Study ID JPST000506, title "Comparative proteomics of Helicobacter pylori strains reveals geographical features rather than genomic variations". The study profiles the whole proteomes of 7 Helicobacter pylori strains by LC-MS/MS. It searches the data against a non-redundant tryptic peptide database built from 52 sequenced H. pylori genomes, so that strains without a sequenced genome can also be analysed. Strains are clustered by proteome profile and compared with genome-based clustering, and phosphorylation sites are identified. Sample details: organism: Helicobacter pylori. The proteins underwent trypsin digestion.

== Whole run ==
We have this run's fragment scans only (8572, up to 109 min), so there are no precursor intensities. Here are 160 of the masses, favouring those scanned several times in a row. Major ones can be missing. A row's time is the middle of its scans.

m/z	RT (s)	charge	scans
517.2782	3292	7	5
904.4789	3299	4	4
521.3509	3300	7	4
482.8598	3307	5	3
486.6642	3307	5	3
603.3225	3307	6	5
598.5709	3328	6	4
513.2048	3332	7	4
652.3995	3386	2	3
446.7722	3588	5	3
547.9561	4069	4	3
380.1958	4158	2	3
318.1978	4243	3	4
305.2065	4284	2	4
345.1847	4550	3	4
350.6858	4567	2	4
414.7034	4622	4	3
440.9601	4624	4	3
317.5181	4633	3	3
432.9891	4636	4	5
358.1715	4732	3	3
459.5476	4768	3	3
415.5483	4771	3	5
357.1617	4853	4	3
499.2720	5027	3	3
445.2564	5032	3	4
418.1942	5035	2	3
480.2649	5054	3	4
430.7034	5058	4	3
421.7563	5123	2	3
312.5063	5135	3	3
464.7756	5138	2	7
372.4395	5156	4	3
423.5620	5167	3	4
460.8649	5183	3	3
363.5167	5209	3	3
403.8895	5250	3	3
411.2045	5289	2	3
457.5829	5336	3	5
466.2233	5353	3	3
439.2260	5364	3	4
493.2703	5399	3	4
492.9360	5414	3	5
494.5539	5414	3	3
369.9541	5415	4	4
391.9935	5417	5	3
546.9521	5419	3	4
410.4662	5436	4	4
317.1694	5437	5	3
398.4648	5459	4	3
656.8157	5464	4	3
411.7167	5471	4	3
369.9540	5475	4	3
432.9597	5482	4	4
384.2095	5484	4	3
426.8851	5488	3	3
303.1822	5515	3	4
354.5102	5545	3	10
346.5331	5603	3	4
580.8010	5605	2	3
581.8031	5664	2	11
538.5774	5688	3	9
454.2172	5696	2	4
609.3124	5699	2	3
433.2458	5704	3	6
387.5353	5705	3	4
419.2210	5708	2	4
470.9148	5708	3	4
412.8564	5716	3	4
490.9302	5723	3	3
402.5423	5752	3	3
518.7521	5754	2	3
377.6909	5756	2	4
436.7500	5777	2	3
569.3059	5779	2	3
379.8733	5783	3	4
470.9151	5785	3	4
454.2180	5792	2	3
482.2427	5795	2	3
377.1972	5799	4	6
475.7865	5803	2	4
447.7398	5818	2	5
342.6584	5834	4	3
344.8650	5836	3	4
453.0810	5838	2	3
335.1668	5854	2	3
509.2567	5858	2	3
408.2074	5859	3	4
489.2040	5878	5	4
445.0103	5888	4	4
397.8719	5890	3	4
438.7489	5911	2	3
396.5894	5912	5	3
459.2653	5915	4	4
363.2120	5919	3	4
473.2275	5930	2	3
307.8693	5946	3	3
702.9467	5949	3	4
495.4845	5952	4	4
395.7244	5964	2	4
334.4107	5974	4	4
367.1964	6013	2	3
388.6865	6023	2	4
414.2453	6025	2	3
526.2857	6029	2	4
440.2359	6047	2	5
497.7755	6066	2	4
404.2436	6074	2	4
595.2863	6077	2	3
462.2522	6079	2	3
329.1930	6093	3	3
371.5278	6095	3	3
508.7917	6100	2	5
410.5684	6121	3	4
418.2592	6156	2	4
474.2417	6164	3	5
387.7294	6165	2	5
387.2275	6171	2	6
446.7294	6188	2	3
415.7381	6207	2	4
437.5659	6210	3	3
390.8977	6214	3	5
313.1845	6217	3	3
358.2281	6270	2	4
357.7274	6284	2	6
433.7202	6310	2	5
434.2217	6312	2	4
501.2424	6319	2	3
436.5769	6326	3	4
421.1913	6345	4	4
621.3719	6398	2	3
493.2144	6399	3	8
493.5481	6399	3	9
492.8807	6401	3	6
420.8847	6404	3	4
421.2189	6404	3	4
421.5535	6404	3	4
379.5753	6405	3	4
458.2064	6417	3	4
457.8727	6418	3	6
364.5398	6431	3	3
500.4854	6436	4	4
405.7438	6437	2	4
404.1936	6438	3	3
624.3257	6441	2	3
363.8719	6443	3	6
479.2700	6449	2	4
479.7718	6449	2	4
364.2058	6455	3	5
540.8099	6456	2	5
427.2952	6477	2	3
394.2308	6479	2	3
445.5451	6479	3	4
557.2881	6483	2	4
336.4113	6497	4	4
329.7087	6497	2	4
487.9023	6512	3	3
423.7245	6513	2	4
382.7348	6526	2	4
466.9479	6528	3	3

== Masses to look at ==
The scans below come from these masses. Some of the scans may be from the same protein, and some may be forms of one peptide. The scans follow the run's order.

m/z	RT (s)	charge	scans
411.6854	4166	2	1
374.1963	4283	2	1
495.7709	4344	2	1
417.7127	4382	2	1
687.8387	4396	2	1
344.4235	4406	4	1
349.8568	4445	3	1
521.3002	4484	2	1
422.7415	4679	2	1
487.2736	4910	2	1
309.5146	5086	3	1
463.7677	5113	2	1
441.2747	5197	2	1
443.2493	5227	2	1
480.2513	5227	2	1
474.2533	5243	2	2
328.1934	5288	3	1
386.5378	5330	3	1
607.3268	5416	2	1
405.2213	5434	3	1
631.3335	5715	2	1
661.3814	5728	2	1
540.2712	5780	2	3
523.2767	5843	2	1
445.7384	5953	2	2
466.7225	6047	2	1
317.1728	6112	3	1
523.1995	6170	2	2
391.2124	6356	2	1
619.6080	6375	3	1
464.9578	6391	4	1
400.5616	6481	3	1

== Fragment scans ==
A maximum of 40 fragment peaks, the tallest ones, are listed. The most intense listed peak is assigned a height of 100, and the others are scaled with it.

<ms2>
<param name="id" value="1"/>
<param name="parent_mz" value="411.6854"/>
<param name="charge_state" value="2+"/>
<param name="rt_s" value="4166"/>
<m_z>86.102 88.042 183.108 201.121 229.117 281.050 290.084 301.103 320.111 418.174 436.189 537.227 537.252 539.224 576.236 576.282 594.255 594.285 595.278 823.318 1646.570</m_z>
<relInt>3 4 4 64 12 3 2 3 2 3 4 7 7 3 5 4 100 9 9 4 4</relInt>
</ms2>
Possible sequences:
1. DIGTC(+57.02)EK 90%
From: Bifunctional DNA-directed RNA polymerase subunit beta-beta' (rpoBC, O25806)
What each peak is: {"201.121": "a2", "229.117": "b2", "418.174": "y3-H2O", "436.189": "y3", "537.227": "y4", "576.236": "y5-H2O", "594.255": "y5"}

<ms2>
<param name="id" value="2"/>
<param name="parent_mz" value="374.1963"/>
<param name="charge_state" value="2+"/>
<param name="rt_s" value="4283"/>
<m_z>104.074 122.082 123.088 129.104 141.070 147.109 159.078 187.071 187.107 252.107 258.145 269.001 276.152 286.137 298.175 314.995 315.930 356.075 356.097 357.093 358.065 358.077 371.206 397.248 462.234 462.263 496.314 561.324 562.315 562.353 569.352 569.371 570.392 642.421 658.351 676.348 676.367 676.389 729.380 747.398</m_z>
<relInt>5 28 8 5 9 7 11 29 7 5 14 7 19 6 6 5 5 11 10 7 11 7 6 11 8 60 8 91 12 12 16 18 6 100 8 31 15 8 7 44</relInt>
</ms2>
Possible sequences:
1. ADVSVEK 95%
From: ABC transporter substrate-binding protein (EC574_02695, A0A438ZK86)
What each peak is: {"129.104": "y1-H2O", "159.078": "a2", "187.071": "b2", "258.145": "a3", "276.152": "y2", "286.137": "b3", "462.263": "y4", "561.324": "y5", "658.351": "y6-H2O", "676.348": "y6"}

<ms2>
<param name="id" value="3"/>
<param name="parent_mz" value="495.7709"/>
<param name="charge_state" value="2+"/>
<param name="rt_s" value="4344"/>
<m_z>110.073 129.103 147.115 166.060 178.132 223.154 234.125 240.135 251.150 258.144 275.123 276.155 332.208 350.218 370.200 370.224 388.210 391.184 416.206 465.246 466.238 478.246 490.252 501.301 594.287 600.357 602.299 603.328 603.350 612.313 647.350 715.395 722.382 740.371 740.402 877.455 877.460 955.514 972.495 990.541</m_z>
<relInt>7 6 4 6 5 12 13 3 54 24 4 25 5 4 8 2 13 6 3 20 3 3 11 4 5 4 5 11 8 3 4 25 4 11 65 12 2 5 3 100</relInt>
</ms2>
Possible sequences:
1. LHHLVDEK 99%
From: Bifunctional DNA-directed RNA polymerase subunit beta-beta' (rpoBC, O25806)
What each peak is: {"110.073": "immonium H", "129.103": "y1-H2O", "147.115": "y1", "223.154": "a2", "251.150": "b2", "258.144": "y2-H2O", "276.155": "y2", "350.218": "internal HLV", "370.200": "b3-H2O", "388.210": "b3", "391.184": "y3", "465.246": "internal HLVD", "490.252": "y4", "501.301": "b4", "600.357": "b5", "603.328": "y5", "715.395": "b6", "722.382": "y6-H2O", "740.402": "y6", "877.455": "y7", "990.541": "precursor"}

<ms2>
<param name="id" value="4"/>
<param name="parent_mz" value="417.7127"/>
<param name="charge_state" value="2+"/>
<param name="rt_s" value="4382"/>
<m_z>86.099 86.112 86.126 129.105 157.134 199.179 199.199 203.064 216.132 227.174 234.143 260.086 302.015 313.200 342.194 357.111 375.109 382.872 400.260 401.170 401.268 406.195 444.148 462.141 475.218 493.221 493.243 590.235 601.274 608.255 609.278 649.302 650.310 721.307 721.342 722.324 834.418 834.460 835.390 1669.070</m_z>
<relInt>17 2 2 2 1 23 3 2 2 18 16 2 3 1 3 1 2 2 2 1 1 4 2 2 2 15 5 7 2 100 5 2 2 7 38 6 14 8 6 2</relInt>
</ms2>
Possible sequences:
1. ILDSGDSK 99%
From: Bifunctional DNA-directed RNA polymerase subunit beta-beta' (rpoBC, O25806)
What each peak is: {"86.099": "immonium L/I", "199.179": "a2", "203.064": "internal DS", "216.132": "y2-H2O", "227.174": "b2", "234.143": "y2", "260.086": "internal DSG", "342.194": "b3", "406.195": "y4", "475.218": "y5-H2O", "493.221": "y5", "590.235": "y6-H2O", "601.274": "b6", "608.255": "y6", "721.342": "y7", "834.418": "precursor"}

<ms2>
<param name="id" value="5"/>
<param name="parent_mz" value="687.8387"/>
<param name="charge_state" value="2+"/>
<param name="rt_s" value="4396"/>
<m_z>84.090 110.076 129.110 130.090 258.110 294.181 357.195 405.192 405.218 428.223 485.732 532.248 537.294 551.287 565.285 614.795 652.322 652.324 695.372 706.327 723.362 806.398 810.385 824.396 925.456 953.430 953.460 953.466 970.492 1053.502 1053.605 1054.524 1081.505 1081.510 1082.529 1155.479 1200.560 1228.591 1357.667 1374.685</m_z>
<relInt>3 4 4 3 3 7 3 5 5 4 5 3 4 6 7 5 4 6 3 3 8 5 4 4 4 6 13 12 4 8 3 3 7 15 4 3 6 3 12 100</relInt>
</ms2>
Possible sequences:
1. RAEAHSATEQFK 75%
2. anything else 25%
What each peak is: {"294.181": "y2", "405.218": "y3-NH3", "428.223": "b4", "532.248": "b10-H2O²⁺", "537.294": "a5", "551.287": "y4", "565.285": "b5", "614.795": "b11²⁺", "652.322": "b6", "652.324": "y5", "706.327": "b7-NH3", "723.362": "b7", "806.398": "b8-H2O", "810.385": "y7", "824.396": "b8", "925.456": "a9", "953.430": "b9", "1053.502": "a10", "1081.505": "b10", "1200.560": "y11-H2O", "1228.591": "b11", "1374.685": "precursor"}

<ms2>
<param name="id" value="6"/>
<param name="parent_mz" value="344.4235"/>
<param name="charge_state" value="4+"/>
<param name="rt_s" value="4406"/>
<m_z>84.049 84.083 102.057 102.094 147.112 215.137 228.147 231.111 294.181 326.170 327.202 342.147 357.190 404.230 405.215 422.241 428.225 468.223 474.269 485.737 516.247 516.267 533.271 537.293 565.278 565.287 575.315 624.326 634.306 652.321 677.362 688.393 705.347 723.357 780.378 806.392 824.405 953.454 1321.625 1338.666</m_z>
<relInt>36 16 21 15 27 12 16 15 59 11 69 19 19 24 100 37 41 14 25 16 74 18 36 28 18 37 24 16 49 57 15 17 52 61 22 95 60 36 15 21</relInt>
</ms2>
Possible sequences:
1. RAEAHSATEQFK 75%
2. anything else 25%
What each peak is: {"147.112": "y1", "228.147": "b2", "294.181": "y2", "357.190": "b3", "404.230": "y3-H2O", "405.215": "y3-NH3", "422.241": "y3", "428.225": "b4", "468.223": "b9-H2O²⁺", "533.271": "y4-H2O", "537.293": "a5", "565.278": "y10-H2O²⁺", "565.287": "b5", "624.326": "a6", "634.306": "b6-H2O", "652.321": "b6", "705.347": "b7-H2O", "723.357": "b7", "806.392": "b8-H2O", "824.405": "b8", "953.454": "b9"}

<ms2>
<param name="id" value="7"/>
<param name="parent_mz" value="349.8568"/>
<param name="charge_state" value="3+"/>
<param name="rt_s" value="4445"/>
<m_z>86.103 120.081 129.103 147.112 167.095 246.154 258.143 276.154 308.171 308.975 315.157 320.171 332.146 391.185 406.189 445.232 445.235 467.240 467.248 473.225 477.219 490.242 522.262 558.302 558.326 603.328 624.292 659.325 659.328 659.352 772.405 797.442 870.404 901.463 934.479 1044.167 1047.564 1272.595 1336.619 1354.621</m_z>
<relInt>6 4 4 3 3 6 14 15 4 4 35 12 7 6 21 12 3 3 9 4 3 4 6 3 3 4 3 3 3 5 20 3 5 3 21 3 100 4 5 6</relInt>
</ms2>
Compared with scan 3, the neutral mass is about 57.02 Da heavier. Recurring here: scan 3's y1, y2, y3, y4 and y5. Moved by the same mass: scan 3's b2 to 308.171, b3 to 445.232, b4 to 558.326, b6 to 772.405.
Possible sequences:
1. (+57.02)-LHHLVDEK 55%
2. LH(+57.02)HLVDEK 20%
3. anything else 25%
These differ only in where the modification sits.
From: Bifunctional DNA-directed RNA polymerase subunit beta-beta' (rpoBC, O25806), if the peptide is right
What each peak is (top candidate): {"129.103": "y1-H2O", "147.112": "y1", "258.143": "y2-H2O", "276.154": "y2", "308.171": "b2", "391.185": "y3", "445.232": "b3", "473.225": "y4-NH3", "490.242": "y4", "558.326": "b4", "603.328": "y5", "772.405": "b6", "901.463": "b7"}

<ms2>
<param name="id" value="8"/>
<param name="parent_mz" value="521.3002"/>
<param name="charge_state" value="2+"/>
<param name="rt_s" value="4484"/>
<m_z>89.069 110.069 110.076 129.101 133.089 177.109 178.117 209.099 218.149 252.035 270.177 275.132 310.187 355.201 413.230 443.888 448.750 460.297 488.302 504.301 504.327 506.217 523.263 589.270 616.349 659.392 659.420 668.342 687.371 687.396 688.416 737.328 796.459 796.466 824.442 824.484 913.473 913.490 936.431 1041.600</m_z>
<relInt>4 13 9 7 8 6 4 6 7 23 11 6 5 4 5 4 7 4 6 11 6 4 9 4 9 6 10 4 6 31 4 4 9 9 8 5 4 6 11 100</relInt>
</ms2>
Possible sequences:
1. RAFIQAHAK 95%
From: DNA gyrase subunit B (gyrB, P55992)
What each peak is: {"110.069": "immonium H", "129.101": "y1-H2O", "218.149": "y2", "460.297": "a4", "488.302": "b4", "616.349": "b5", "659.392": "a6", "687.396": "b6", "796.459": "a7", "824.442": "b7"}

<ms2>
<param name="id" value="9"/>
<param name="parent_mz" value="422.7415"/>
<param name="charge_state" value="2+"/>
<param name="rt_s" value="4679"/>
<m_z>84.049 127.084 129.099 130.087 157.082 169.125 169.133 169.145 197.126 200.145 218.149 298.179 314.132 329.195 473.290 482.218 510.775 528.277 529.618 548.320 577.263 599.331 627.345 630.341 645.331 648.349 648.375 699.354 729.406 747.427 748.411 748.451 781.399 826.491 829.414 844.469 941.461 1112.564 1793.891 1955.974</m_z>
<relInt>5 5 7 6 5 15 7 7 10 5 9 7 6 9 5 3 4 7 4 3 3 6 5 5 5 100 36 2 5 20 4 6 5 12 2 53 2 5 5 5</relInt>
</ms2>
Possible sequences:
1. PVTTEVAK 98%
From: Bifunctional DNA-directed RNA polymerase subunit beta-beta' (rpoBC, O25806)
What each peak is: {"130.087": "y1-NH3", "169.133": "a2", "197.126": "b2", "218.149": "y2", "298.179": "b3", "528.277": "b5", "627.345": "b6", "630.341": "y6-H2O", "648.349": "y6", "729.406": "y7-H2O", "747.427": "y7"}

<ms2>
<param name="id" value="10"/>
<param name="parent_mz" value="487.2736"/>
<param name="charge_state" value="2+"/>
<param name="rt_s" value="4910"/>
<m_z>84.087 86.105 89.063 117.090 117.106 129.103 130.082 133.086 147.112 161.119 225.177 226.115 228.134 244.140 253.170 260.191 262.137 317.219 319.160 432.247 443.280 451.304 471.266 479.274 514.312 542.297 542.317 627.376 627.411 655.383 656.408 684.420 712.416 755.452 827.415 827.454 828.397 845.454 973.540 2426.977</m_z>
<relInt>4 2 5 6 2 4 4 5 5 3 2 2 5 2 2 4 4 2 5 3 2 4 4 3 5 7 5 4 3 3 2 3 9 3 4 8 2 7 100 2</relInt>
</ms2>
Possible sequences:
1. RLNSALGDK 99%
From: Aminopeptidase HP_1037 (HP_1037, O25681)
What each peak is: {"129.103": "y1-H2O", "147.112": "y1", "253.170": "b2-NH3", "262.137": "y2", "319.160": "y3", "432.247": "y4", "471.266": "b4", "542.297": "b5", "655.383": "b6", "712.416": "b7", "973.540": "precursor"}

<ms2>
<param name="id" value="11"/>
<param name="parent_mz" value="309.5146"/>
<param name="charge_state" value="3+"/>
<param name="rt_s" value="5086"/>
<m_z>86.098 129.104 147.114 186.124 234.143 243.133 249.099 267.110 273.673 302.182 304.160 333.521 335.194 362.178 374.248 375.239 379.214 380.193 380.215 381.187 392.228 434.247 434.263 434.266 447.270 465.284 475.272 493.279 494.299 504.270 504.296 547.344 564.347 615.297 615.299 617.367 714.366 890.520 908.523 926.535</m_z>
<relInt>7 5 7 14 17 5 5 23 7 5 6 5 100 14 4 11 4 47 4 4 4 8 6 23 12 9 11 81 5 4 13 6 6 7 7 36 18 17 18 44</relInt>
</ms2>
Possible sequences:
1. EHIIVTSK 99%
From: Bifunctional DNA-directed RNA polymerase subunit beta-beta' (rpoBC, O25806)
What each peak is: {"86.098": "immonium L/I", "129.104": "y1-H2O", "147.114": "y1", "234.143": "y2", "249.099": "b2-H2O", "267.110": "b2", "335.194": "y3", "362.178": "b3-H2O", "380.193": "b3", "434.263": "y4", "465.284": "a4", "475.272": "b4-H2O", "493.279": "b4", "547.344": "y5", "926.535": "precursor"}

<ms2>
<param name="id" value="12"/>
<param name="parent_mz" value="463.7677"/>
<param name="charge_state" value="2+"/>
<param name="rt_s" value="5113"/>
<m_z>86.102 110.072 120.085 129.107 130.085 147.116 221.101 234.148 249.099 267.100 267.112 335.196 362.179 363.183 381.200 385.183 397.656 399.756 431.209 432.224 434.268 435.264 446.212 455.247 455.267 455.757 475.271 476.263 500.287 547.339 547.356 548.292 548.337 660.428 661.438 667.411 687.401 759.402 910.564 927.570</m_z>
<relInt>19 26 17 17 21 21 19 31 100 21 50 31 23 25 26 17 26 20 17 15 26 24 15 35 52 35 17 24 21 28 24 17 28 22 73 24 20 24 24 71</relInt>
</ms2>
The same neutral mass as scan 11, at another charge and at about the same time. Recurring here: scan 11's b2, y1, y2, y3, y4 and y5.
Possible sequences:
1. EHIIVTSK 99%
From: Bifunctional DNA-directed RNA polymerase subunit beta-beta' (rpoBC, O25806)
What each peak is: {"110.072": "immonium H", "130.085": "y1-NH3", "147.116": "y1", "234.148": "y2", "249.099": "b2-H2O", "267.112": "b2", "335.196": "y3", "434.268": "y4", "455.267": "precursor-NH3²⁺", "475.271": "b4-H2O", "547.356": "y5", "660.428": "y6"}

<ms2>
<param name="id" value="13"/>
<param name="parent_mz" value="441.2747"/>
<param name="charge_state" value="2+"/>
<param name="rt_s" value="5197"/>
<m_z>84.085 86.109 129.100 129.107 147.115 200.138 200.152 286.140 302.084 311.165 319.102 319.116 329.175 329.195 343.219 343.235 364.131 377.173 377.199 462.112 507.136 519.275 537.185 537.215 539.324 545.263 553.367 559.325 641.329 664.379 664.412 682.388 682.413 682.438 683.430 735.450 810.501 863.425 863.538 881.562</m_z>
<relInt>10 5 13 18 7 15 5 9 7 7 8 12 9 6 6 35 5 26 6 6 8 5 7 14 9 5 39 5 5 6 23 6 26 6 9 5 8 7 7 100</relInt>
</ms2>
Possible sequences:
1. AKEPIPVK 98%
From: RNA polymerase sigma factor RpoD (rpoD, Q9ZMY3)
What each peak is: {"147.115": "y1", "200.138": "b2", "343.235": "y3", "539.324": "b5", "553.367": "y5", "664.412": "y6-H2O", "682.413": "y6", "735.450": "b7", "810.501": "y7"}

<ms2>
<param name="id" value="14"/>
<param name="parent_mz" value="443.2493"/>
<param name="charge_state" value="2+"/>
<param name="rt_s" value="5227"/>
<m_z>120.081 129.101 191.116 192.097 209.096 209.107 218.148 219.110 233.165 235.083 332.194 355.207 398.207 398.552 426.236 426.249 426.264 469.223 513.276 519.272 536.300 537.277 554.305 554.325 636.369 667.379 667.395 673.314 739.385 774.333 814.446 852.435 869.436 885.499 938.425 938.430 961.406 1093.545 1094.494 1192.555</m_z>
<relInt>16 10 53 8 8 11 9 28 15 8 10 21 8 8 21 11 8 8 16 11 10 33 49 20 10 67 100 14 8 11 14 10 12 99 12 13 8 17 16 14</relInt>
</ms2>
Possible sequences:
1. AFIQAHAK 99%
From: DNA gyrase subunit B (gyrB, P55992)
What each peak is: {"120.081": "immonium F", "129.101": "y1-H2O", "191.116": "a2", "218.148": "y2", "219.110": "b2", "332.194": "b3", "355.207": "y3", "426.249": "y4", "513.276": "b5-H2O", "537.277": "y5-NH3", "554.305": "y5", "667.395": "y6", "739.385": "b7", "814.446": "y7"}

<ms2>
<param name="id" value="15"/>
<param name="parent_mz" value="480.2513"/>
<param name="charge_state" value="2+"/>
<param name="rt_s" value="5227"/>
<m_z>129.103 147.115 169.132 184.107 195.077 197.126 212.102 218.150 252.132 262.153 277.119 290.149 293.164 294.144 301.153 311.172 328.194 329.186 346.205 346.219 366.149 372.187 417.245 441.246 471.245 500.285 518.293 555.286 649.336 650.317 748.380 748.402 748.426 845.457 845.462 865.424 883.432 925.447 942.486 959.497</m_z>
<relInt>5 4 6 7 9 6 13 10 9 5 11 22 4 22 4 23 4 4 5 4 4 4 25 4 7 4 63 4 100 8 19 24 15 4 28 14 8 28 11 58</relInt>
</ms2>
Possible sequences:
1. NPVMTAQAK 99%
From: Cytochrome C biogenesis protein CcmH (AA977_05705, A0A1A9HF57)
What each peak is: {"129.103": "y1-H2O", "147.115": "y1", "184.107": "a2", "195.077": "b2-NH3", "212.102": "b2", "218.150": "y2", "293.164": "b3-H2O", "294.144": "b3-NH3", "301.153": "internal TAQ", "311.172": "b3", "329.186": "y3-NH3", "346.205": "y3", "372.187": "internal TAQA", "417.245": "y4", "471.245": "precursor-H2O²⁺", "500.285": "y5-H2O", "518.293": "y5", "649.336": "y6", "748.402": "y7", "845.457": "y8", "959.497": "precursor"}

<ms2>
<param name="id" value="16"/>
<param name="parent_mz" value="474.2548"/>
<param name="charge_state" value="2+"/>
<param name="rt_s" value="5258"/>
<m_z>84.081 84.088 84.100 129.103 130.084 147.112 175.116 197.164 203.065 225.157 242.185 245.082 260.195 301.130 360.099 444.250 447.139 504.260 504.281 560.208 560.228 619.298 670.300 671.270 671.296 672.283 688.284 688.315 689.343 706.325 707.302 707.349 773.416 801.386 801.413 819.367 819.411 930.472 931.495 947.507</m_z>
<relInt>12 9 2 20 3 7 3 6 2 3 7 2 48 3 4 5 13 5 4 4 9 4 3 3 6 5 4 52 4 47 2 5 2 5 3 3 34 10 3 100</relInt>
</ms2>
Possible sequences:
1. KLSDEDIK 99%
From: Cytochrome C biogenesis protein CcmH (AA977_05705, A0A1A9HF57) (or a close relative)
What each peak is: {"84.081": "immonium K-NH3", "129.103": "y1-H2O", "130.084": "y1-NH3", "147.112": "y1", "203.065": "internal SD", "225.157": "b2-NH3", "242.185": "b2", "260.195": "y2", "444.250": "b4", "504.260": "y4", "619.298": "y5", "670.300": "b6-H2O", "671.296": "b6-NH3", "688.315": "b6", "706.325": "y6", "801.386": "b7", "819.411": "y7", "947.507": "precursor"}

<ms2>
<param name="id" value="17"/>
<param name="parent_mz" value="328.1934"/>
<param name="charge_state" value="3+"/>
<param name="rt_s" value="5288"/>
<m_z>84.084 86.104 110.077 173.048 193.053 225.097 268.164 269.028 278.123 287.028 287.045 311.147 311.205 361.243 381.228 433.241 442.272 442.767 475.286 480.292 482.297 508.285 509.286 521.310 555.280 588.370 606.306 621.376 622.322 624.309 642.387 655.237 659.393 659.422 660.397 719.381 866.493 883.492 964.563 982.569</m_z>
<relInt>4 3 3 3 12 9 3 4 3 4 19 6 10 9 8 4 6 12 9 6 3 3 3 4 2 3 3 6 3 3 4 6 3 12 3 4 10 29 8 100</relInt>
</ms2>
Possible sequences:
1. VSHAINTLK 95%
From: type I site-specific deoxyribonuclease (B0X56_08245, A0ABD6QV69)
What each peak is: {"361.243": "y3", "433.241": "y8-H2O²⁺", "475.286": "y4", "480.292": "a5", "508.285": "b5", "588.370": "y5", "622.322": "b6", "642.387": "y6-NH3", "659.393": "y6", "883.492": "y8", "982.569": "precursor"}

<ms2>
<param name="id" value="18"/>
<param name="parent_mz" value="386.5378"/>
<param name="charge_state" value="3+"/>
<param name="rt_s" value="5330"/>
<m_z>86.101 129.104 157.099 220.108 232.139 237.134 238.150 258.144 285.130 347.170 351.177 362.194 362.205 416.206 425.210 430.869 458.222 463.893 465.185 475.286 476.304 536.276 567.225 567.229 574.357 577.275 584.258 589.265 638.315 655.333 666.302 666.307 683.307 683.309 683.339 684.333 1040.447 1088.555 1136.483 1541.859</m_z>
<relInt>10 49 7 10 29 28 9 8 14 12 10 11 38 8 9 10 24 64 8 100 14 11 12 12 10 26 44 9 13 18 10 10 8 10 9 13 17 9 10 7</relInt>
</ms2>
Possible sequences:
1. FHNQGVISQK 90%
From: Outer membrane protein (EC574_04840, A0A438ZIQ3)
What each peak is: {"129.104": "y1-H2O", "238.150": "y4²⁺", "258.144": "y2-NH3", "285.130": "b2", "362.205": "y3", "475.286": "y4", "567.229": "b5-NH3", "574.357": "y5", "584.258": "b5", "655.333": "a6", "666.302": "b6-NH3", "683.339": "b6"}

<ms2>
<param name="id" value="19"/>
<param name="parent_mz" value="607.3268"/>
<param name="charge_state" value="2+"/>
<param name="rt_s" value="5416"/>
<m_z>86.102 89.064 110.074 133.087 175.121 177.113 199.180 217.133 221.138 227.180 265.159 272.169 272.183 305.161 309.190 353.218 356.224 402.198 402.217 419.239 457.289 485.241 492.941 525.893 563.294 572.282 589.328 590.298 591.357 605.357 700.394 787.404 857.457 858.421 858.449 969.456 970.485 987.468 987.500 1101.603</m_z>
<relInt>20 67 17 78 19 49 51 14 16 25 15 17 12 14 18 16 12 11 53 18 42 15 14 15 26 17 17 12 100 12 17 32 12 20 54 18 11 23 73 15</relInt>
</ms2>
Possible sequences:
1. LLEASQDGKPR 99%
From: Flagellar hook protein FlgE (HGK51_04410, A0ABD7CCG7)
What each peak is: {"175.121": "y1", "199.180": "a2", "227.180": "b2", "272.169": "y2", "356.224": "b3", "457.289": "y4", "485.241": "y9-H2O²⁺", "700.394": "y6", "787.404": "y7", "858.449": "y8", "969.456": "y9-H2O", "970.485": "y9-NH3", "987.500": "y9"}

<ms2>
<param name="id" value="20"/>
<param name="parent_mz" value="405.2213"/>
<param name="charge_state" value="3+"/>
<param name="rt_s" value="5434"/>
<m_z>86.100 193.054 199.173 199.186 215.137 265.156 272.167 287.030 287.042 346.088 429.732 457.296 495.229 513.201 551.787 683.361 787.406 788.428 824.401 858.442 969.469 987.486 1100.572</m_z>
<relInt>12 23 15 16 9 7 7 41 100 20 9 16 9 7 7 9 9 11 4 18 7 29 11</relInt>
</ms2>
Same neutral mass as scan 19, at another charge and at about the same time. The peaks in common include scan 19's y7, y8 and y9.
Possible sequences:
1. LLEASQDGKPR 99%
From: Flagellar hook protein FlgE (HGK51_04410, A0ABD7CCG7)
What each peak is: {"787.406": "y7", "858.442": "y8", "969.469": "y9-H2O", "987.486": "y9", "1100.572": "y10"}

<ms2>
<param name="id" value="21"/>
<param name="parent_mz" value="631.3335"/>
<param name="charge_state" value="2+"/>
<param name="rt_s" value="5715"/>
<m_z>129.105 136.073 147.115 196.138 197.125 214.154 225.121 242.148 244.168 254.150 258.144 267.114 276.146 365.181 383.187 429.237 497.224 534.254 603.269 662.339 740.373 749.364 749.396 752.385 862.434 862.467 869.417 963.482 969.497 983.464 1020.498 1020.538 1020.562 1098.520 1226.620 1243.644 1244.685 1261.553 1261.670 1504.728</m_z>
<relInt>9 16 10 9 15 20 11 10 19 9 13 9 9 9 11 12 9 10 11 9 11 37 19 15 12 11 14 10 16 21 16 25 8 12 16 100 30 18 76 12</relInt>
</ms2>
Possible sequences:
1. QLGTISKEEEK 99%
From: a variant or close relative of Glutamine--fructose-6-phosphate aminotransferase [isomerizing] (glmS, Q9ZJ94)
What each peak is: {"147.115": "y1", "214.154": "a2", "225.121": "b2-NH3", "242.148": "b2", "258.144": "y2-H2O", "383.187": "b4-NH3", "429.237": "b8²⁺", "662.339": "y5", "749.364": "y6", "862.467": "y7", "963.482": "y8", "969.497": "b9-NH3", "1020.538": "y9", "1098.520": "b10-NH3", "1261.670": "precursor"}

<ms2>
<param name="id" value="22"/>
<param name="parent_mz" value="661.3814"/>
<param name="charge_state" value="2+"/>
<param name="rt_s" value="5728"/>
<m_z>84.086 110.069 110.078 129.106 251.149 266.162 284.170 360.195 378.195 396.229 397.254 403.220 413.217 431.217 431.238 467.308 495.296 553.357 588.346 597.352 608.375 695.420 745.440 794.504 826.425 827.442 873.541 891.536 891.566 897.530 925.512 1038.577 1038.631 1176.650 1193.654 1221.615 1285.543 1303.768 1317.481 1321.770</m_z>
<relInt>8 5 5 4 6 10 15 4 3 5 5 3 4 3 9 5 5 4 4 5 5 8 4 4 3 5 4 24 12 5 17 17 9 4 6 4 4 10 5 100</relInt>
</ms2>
Possible sequences:
1. KGSSAPVAAGVIHK 90%
From: Ribosome-binding ATPase YchF (ychF, A0ABD6QWS2)
What each peak is: {"110.069": "immonium H", "266.162": "y2-H2O", "284.170": "y2", "397.254": "y3", "413.217": "b5-H2O", "431.217": "b5", "695.420": "y7", "794.504": "y8", "826.425": "b10", "891.536": "y9", "925.512": "b11", "1038.577": "b12", "1176.650": "y13-NH3", "1193.654": "y13"}

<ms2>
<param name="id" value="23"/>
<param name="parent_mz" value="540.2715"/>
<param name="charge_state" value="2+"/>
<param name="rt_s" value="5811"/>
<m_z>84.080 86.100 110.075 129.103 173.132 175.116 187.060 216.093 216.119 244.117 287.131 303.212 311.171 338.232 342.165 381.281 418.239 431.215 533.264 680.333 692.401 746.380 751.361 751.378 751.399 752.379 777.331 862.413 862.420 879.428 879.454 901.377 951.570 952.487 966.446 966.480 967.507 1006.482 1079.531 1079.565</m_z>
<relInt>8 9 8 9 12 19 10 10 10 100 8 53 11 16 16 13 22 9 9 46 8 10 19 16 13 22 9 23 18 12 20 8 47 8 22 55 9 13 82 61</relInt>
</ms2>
Possible sequences:
1. ISQAFDDKR 90%
From: R4 protein (RGC53_06980, A0AAW8XEC0)
What each peak is: {"84.080": "immonium K-NH3", "175.116": "y1", "287.131": "internal SQA", "303.212": "y2", "311.171": "b3-H2O", "418.239": "y3", "431.215": "y7-H2O²⁺", "533.264": "y4", "680.333": "y5", "751.378": "y6", "777.331": "b7", "862.413": "y7-NH3", "879.428": "y7"}

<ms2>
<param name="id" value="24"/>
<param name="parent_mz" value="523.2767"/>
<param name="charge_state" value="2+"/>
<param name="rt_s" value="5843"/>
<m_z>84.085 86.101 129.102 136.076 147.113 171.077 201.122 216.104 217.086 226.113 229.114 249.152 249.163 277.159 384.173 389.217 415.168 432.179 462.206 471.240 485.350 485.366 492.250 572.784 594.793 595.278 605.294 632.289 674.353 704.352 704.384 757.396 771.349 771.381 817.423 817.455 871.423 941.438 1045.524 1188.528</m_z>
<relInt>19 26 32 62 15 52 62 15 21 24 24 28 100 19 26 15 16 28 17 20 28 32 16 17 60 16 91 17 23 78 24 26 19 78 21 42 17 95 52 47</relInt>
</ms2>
Possible sequences:
1. EVIVSENQK 99%
From: Translational regulator CsrA (csrA, A0AAE5P0Y9)
What each peak is: {"129.102": "y1-H2O", "147.113": "y1", "201.122": "a2", "229.114": "b2", "389.217": "y3", "605.294": "y5", "704.352": "y6", "771.381": "b7", "817.455": "y7"}

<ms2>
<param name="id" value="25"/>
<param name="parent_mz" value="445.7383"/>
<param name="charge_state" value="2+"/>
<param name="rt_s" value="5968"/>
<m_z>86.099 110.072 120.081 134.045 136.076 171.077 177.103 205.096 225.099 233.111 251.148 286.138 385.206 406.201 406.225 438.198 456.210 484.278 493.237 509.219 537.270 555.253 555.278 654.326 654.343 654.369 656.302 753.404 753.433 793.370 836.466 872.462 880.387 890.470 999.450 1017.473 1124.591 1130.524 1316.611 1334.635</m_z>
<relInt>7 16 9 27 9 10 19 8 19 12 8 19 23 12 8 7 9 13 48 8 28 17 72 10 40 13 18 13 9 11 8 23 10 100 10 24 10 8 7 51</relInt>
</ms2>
Possible sequences:
1. HSFLATSK 90%
From: Sigma-54-dependent Fis family transcriptional regulator (EC547_00115, A0AB37V1Y5)
What each peak is: {"86.099": "immonium L/I", "110.072": "immonium H", "120.081": "immonium F", "225.099": "b2", "406.225": "y4", "753.404": "y7", "890.470": "precursor"}

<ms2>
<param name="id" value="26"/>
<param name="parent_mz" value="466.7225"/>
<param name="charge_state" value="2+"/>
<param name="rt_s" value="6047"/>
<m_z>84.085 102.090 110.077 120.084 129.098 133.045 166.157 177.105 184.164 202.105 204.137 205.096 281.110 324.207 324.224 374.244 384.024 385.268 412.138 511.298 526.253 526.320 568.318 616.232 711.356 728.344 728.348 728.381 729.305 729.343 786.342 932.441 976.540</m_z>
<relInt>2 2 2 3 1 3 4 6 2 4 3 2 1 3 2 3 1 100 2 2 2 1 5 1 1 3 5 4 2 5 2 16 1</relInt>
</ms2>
Possible sequences:
1. GFC(+57.02)GHGIGK 99%
From: Methionine aminopeptidase (map, P56102)
What each peak is: {"120.084": "immonium F", "177.105": "a2", "204.137": "y2", "205.096": "b2", "374.244": "y4", "511.298": "y5", "568.318": "y6", "616.232": "b6", "728.348": "y7", "729.305": "b7", "786.342": "b8", "932.441": "precursor"}

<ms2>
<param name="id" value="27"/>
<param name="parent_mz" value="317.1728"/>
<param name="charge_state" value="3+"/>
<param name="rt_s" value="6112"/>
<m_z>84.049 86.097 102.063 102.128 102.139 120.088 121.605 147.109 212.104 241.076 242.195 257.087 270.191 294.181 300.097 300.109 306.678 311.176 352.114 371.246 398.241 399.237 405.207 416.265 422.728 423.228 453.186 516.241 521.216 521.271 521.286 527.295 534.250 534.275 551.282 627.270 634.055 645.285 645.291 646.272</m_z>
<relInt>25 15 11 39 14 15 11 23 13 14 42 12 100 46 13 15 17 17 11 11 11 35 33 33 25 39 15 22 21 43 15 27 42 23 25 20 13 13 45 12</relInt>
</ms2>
Possible sequences:
1. RLEQEFK 85%
2. anything else 15%
From: DNA polymerase I (polA, P56105)
What each peak is: {"86.097": "immonium L/I", "242.195": "a2", "270.191": "b2", "294.181": "y2", "311.176": "precursor-H2O³⁺", "371.246": "a3", "399.237": "b3", "405.207": "y3-H2O", "423.228": "y3", "527.295": "b4", "534.250": "y4-NH3", "551.282": "y4"}

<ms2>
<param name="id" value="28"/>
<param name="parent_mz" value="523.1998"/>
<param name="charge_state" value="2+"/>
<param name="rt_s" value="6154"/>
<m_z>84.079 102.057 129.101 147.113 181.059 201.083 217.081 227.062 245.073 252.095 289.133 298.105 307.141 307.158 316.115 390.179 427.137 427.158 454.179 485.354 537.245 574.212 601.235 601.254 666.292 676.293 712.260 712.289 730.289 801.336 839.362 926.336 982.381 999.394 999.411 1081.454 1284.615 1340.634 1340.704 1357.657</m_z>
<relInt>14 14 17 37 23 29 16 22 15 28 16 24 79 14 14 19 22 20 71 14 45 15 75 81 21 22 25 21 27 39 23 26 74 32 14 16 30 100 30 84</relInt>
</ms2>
Possible sequences:
1. EDAEFM(+15.99)C(+57.02)K 99%
From: Urease accessory protein UreG (ureG, Q09066)
What each peak is: {"102.057": "a1", "129.101": "y1-H2O", "147.113": "y1", "217.081": "a2", "227.062": "b2-H2O", "245.073": "b2", "289.133": "y2-H2O", "298.105": "b3-H2O", "307.141": "y2", "316.115": "b3", "390.179": "y3-CH4SO", "454.179": "y3", "574.212": "b5-H2O", "601.254": "y4", "666.292": "y5-CH4SO", "712.289": "y5-H2O", "730.289": "y5", "801.336": "y6"}

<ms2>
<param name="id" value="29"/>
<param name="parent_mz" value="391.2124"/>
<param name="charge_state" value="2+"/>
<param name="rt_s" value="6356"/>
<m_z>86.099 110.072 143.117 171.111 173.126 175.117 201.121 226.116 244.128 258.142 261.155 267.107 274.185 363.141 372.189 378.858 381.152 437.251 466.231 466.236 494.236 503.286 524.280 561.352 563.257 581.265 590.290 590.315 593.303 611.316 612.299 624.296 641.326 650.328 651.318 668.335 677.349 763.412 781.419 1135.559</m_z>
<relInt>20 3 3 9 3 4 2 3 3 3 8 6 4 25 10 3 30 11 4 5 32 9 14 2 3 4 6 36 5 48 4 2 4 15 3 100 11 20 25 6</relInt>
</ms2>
Possible sequences:
1. LGSSYVR 99%
From: a variant or close relative of DNA gyrase subunit B (gyrB, P55992)
What each peak is: {"86.099": "immonium L/I", "143.117": "a2", "171.111": "b2", "175.117": "y1", "258.142": "b3", "274.185": "y2", "437.251": "y3", "524.280": "y4", "593.303": "y5-H2O", "611.316": "y5", "650.328": "y6-H2O", "651.318": "y6-NH3", "668.335": "y6", "781.419": "precursor"}

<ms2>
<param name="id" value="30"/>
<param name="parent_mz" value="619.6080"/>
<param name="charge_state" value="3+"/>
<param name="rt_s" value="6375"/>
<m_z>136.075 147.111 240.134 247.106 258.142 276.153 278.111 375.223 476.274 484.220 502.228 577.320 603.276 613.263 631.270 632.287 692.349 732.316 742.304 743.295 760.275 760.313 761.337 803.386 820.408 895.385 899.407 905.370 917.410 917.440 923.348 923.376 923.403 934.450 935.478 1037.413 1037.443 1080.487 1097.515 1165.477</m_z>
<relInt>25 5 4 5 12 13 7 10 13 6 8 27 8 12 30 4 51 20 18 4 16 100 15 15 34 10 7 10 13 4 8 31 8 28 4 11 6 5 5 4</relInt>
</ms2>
Possible sequences:
1. ERESEEYNQDTTVEK 99%
From: Penicillin-binding protein activator LpoB (lpoB, A0AB37UYN0)
What each peak is: {"136.075": "immonium Y", "147.111": "y1", "258.142": "y2-H2O", "276.153": "y2", "375.223": "y3", "476.274": "y4", "484.220": "b4-H2O", "502.228": "b4", "577.320": "y5", "603.276": "a5", "613.263": "b5-H2O", "631.270": "b5", "692.349": "y6", "732.316": "a6", "742.304": "b6-H2O", "760.313": "b6", "803.386": "y7-NH3", "820.408": "y7", "895.385": "a7", "905.370": "b7-H2O", "923.376": "b7", "934.450": "y8", "1037.413": "b8", "1080.487": "y9-NH3", "1097.515": "y9", "1165.477": "b9"}

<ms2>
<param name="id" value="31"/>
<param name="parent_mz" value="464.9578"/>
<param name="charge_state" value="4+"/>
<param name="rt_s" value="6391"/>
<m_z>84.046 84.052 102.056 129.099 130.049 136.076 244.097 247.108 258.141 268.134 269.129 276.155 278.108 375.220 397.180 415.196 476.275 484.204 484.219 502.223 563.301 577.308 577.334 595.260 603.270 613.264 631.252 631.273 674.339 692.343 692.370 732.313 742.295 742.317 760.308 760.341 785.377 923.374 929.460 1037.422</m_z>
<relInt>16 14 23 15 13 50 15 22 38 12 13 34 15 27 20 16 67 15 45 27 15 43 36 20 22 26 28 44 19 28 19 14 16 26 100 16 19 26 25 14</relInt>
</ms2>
The same neutral mass as scan 30, at another charge and at about the same time. The peaks in common include that scan's b6, b7, b8, y2, y3, y4, y5 and y6.
Possible sequences:
1. ERESEEYNQDTTVEK 99%
From: Penicillin-binding protein activator LpoB (lpoB, A0AB37UYN0)
What each peak is: {"102.056": "a1", "136.076": "immonium Y", "258.141": "y2-H2O", "269.129": "b2-NH3", "276.155": "y2", "375.220": "y3", "397.180": "b3-H2O", "415.196": "b3", "476.275": "y4", "484.219": "b4-H2O", "502.223": "b4", "577.308": "y5", "603.270": "a5", "613.264": "b5-H2O", "631.273": "b5", "674.339": "y6-H2O", "692.343": "y6", "732.313": "a6", "742.295": "b6-H2O", "760.308": "b6", "923.374": "b7", "1037.422": "b8"}

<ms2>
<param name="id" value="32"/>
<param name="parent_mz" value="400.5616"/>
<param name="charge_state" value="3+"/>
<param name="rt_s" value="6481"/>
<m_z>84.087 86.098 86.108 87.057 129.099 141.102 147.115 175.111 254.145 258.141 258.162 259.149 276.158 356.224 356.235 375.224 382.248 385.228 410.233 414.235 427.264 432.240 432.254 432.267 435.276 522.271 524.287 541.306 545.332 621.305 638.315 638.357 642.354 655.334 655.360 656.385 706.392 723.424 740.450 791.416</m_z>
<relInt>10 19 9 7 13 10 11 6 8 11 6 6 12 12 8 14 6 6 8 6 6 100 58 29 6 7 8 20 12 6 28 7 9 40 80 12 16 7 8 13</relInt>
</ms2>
Possible sequences:
1. (+57.02)-KIGANNIGVEK 55%
2. K(+57.02)IGANNIGVEK 10%
3. anything else 35%
These differ only in where the modification sits.
From: Large ribosomal subunit protein bL19 (rplS, P56044), if the peptide is right
What each peak is (top candidate): {"86.098": "immonium L/I", "87.057": "immonium N", "141.102": "b2-H2O²⁺", "147.115": "y1", "258.141": "y2-H2O", "276.158": "y2", "356.224": "b3", "375.224": "y3", "410.233": "b4-NH3", "414.235": "y4-H2O", "427.264": "b4", "432.240": "y4", "524.287": "b5-NH3", "541.306": "b5", "545.332": "y5", "638.315": "b6-NH3", "642.354": "y6-NH3", "655.360": "b6"}

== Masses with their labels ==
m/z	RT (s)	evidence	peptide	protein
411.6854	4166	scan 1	DIGTC(+57.02)EK	rpoBC
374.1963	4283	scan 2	ADVSVEK	ABC transporter substrate-binding protein (A0A438ZK86)
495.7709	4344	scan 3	LHHLVDEK	rpoBC
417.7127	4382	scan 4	ILDSGDSK	rpoBC
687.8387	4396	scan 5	RAEAHSATEQFK (uncertain)	-
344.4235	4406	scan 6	RAEAHSATEQFK (uncertain)	-
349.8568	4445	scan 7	(+57.02)-LHHLVDEK (uncertain)	rpoBC, if the peptide is right
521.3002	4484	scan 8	RAFIQAHAK	gyrB
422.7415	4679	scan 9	PVTTEVAK	rpoBC
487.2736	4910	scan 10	RLNSALGDK	HP_1037
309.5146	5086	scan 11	EHIIVTSK	rpoBC
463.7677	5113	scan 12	EHIIVTSK	rpoBC
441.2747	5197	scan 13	AKEPIPVK	rpoD
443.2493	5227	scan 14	AFIQAHAK	gyrB
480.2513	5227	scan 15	NPVMTAQAK	Cytochrome C biogenesis protein CcmH (A0A1A9HF57)
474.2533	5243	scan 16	KLSDEDIK	Cytochrome C biogenesis protein CcmH (A0A1A9HF57) (or a close relative)
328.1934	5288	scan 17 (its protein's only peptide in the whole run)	VSHAINTLK	type I site-specific deoxyribonuclease (A0ABD6QV69) (rests on one peptide)
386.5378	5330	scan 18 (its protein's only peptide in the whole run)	FHNQGVISQK	Outer membrane protein (A0A438ZIQ3) (rests on one peptide)
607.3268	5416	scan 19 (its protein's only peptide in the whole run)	LLEASQDGKPR	Flagellar hook protein FlgE (A0ABD7CCG7) (rests on one peptide)
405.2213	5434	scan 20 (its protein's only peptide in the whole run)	LLEASQDGKPR	Flagellar hook protein FlgE (A0ABD7CCG7) (rests on one peptide)
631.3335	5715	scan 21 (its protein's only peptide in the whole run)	QLGTISKEEEK	a variant or close relative of glmS (rests on one peptide)
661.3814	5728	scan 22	KGSSAPVAAGVIHK	ychF
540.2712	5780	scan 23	ISQAFDDKR	R4 protein (A0AAW8XEC0)
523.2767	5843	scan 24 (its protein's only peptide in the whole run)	EVIVSENQK	csrA (rests on one peptide)
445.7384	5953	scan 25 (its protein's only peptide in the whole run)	HSFLATSK	Sigma-54-dependent Fis family transcriptional regulator (A0AB37V1Y5) (rests on one peptide)
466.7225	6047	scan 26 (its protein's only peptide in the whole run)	GFC(+57.02)GHGIGK	map (rests on one peptide)
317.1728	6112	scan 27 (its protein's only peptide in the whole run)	RLEQEFK	polA (rests on one peptide)
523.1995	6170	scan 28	EDAEFM(+15.99)C(+57.02)K	ureG
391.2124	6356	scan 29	LGSSYVR	a variant or close relative of gyrB
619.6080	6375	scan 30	ERESEEYNQDTTVEK	lpoB
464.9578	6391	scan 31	ERESEEYNQDTTVEK	lpoB
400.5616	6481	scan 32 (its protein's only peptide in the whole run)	(+57.02)-KIGANNIGVEK (uncertain)	rplS, if the peptide is right (rests on one peptide)

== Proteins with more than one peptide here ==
- Scans 1, 3, 4, 9, 11 and 12: 5 peptides of Bifunctional DNA-directed RNA polymerase subunit beta-beta' (rpoBC, O25806). These scans cover residues 387-394, 1267-1274, 1461-1467, 2684-2691 and 2776-2783 of its 2890 residues. Scan 7 may belong here too.
- Scans 8, 14 and 29: 3 peptides of DNA gyrase subunit B (gyrB, P55992) or of its close relatives.
- Scans 15 and 16: 2 peptides of Cytochrome C biogenesis protein CcmH (AA977_05705, A0A1A9HF57). These scans cover residues 70-86 of its 96 residues. 1 of the peptides could also come from a close relative.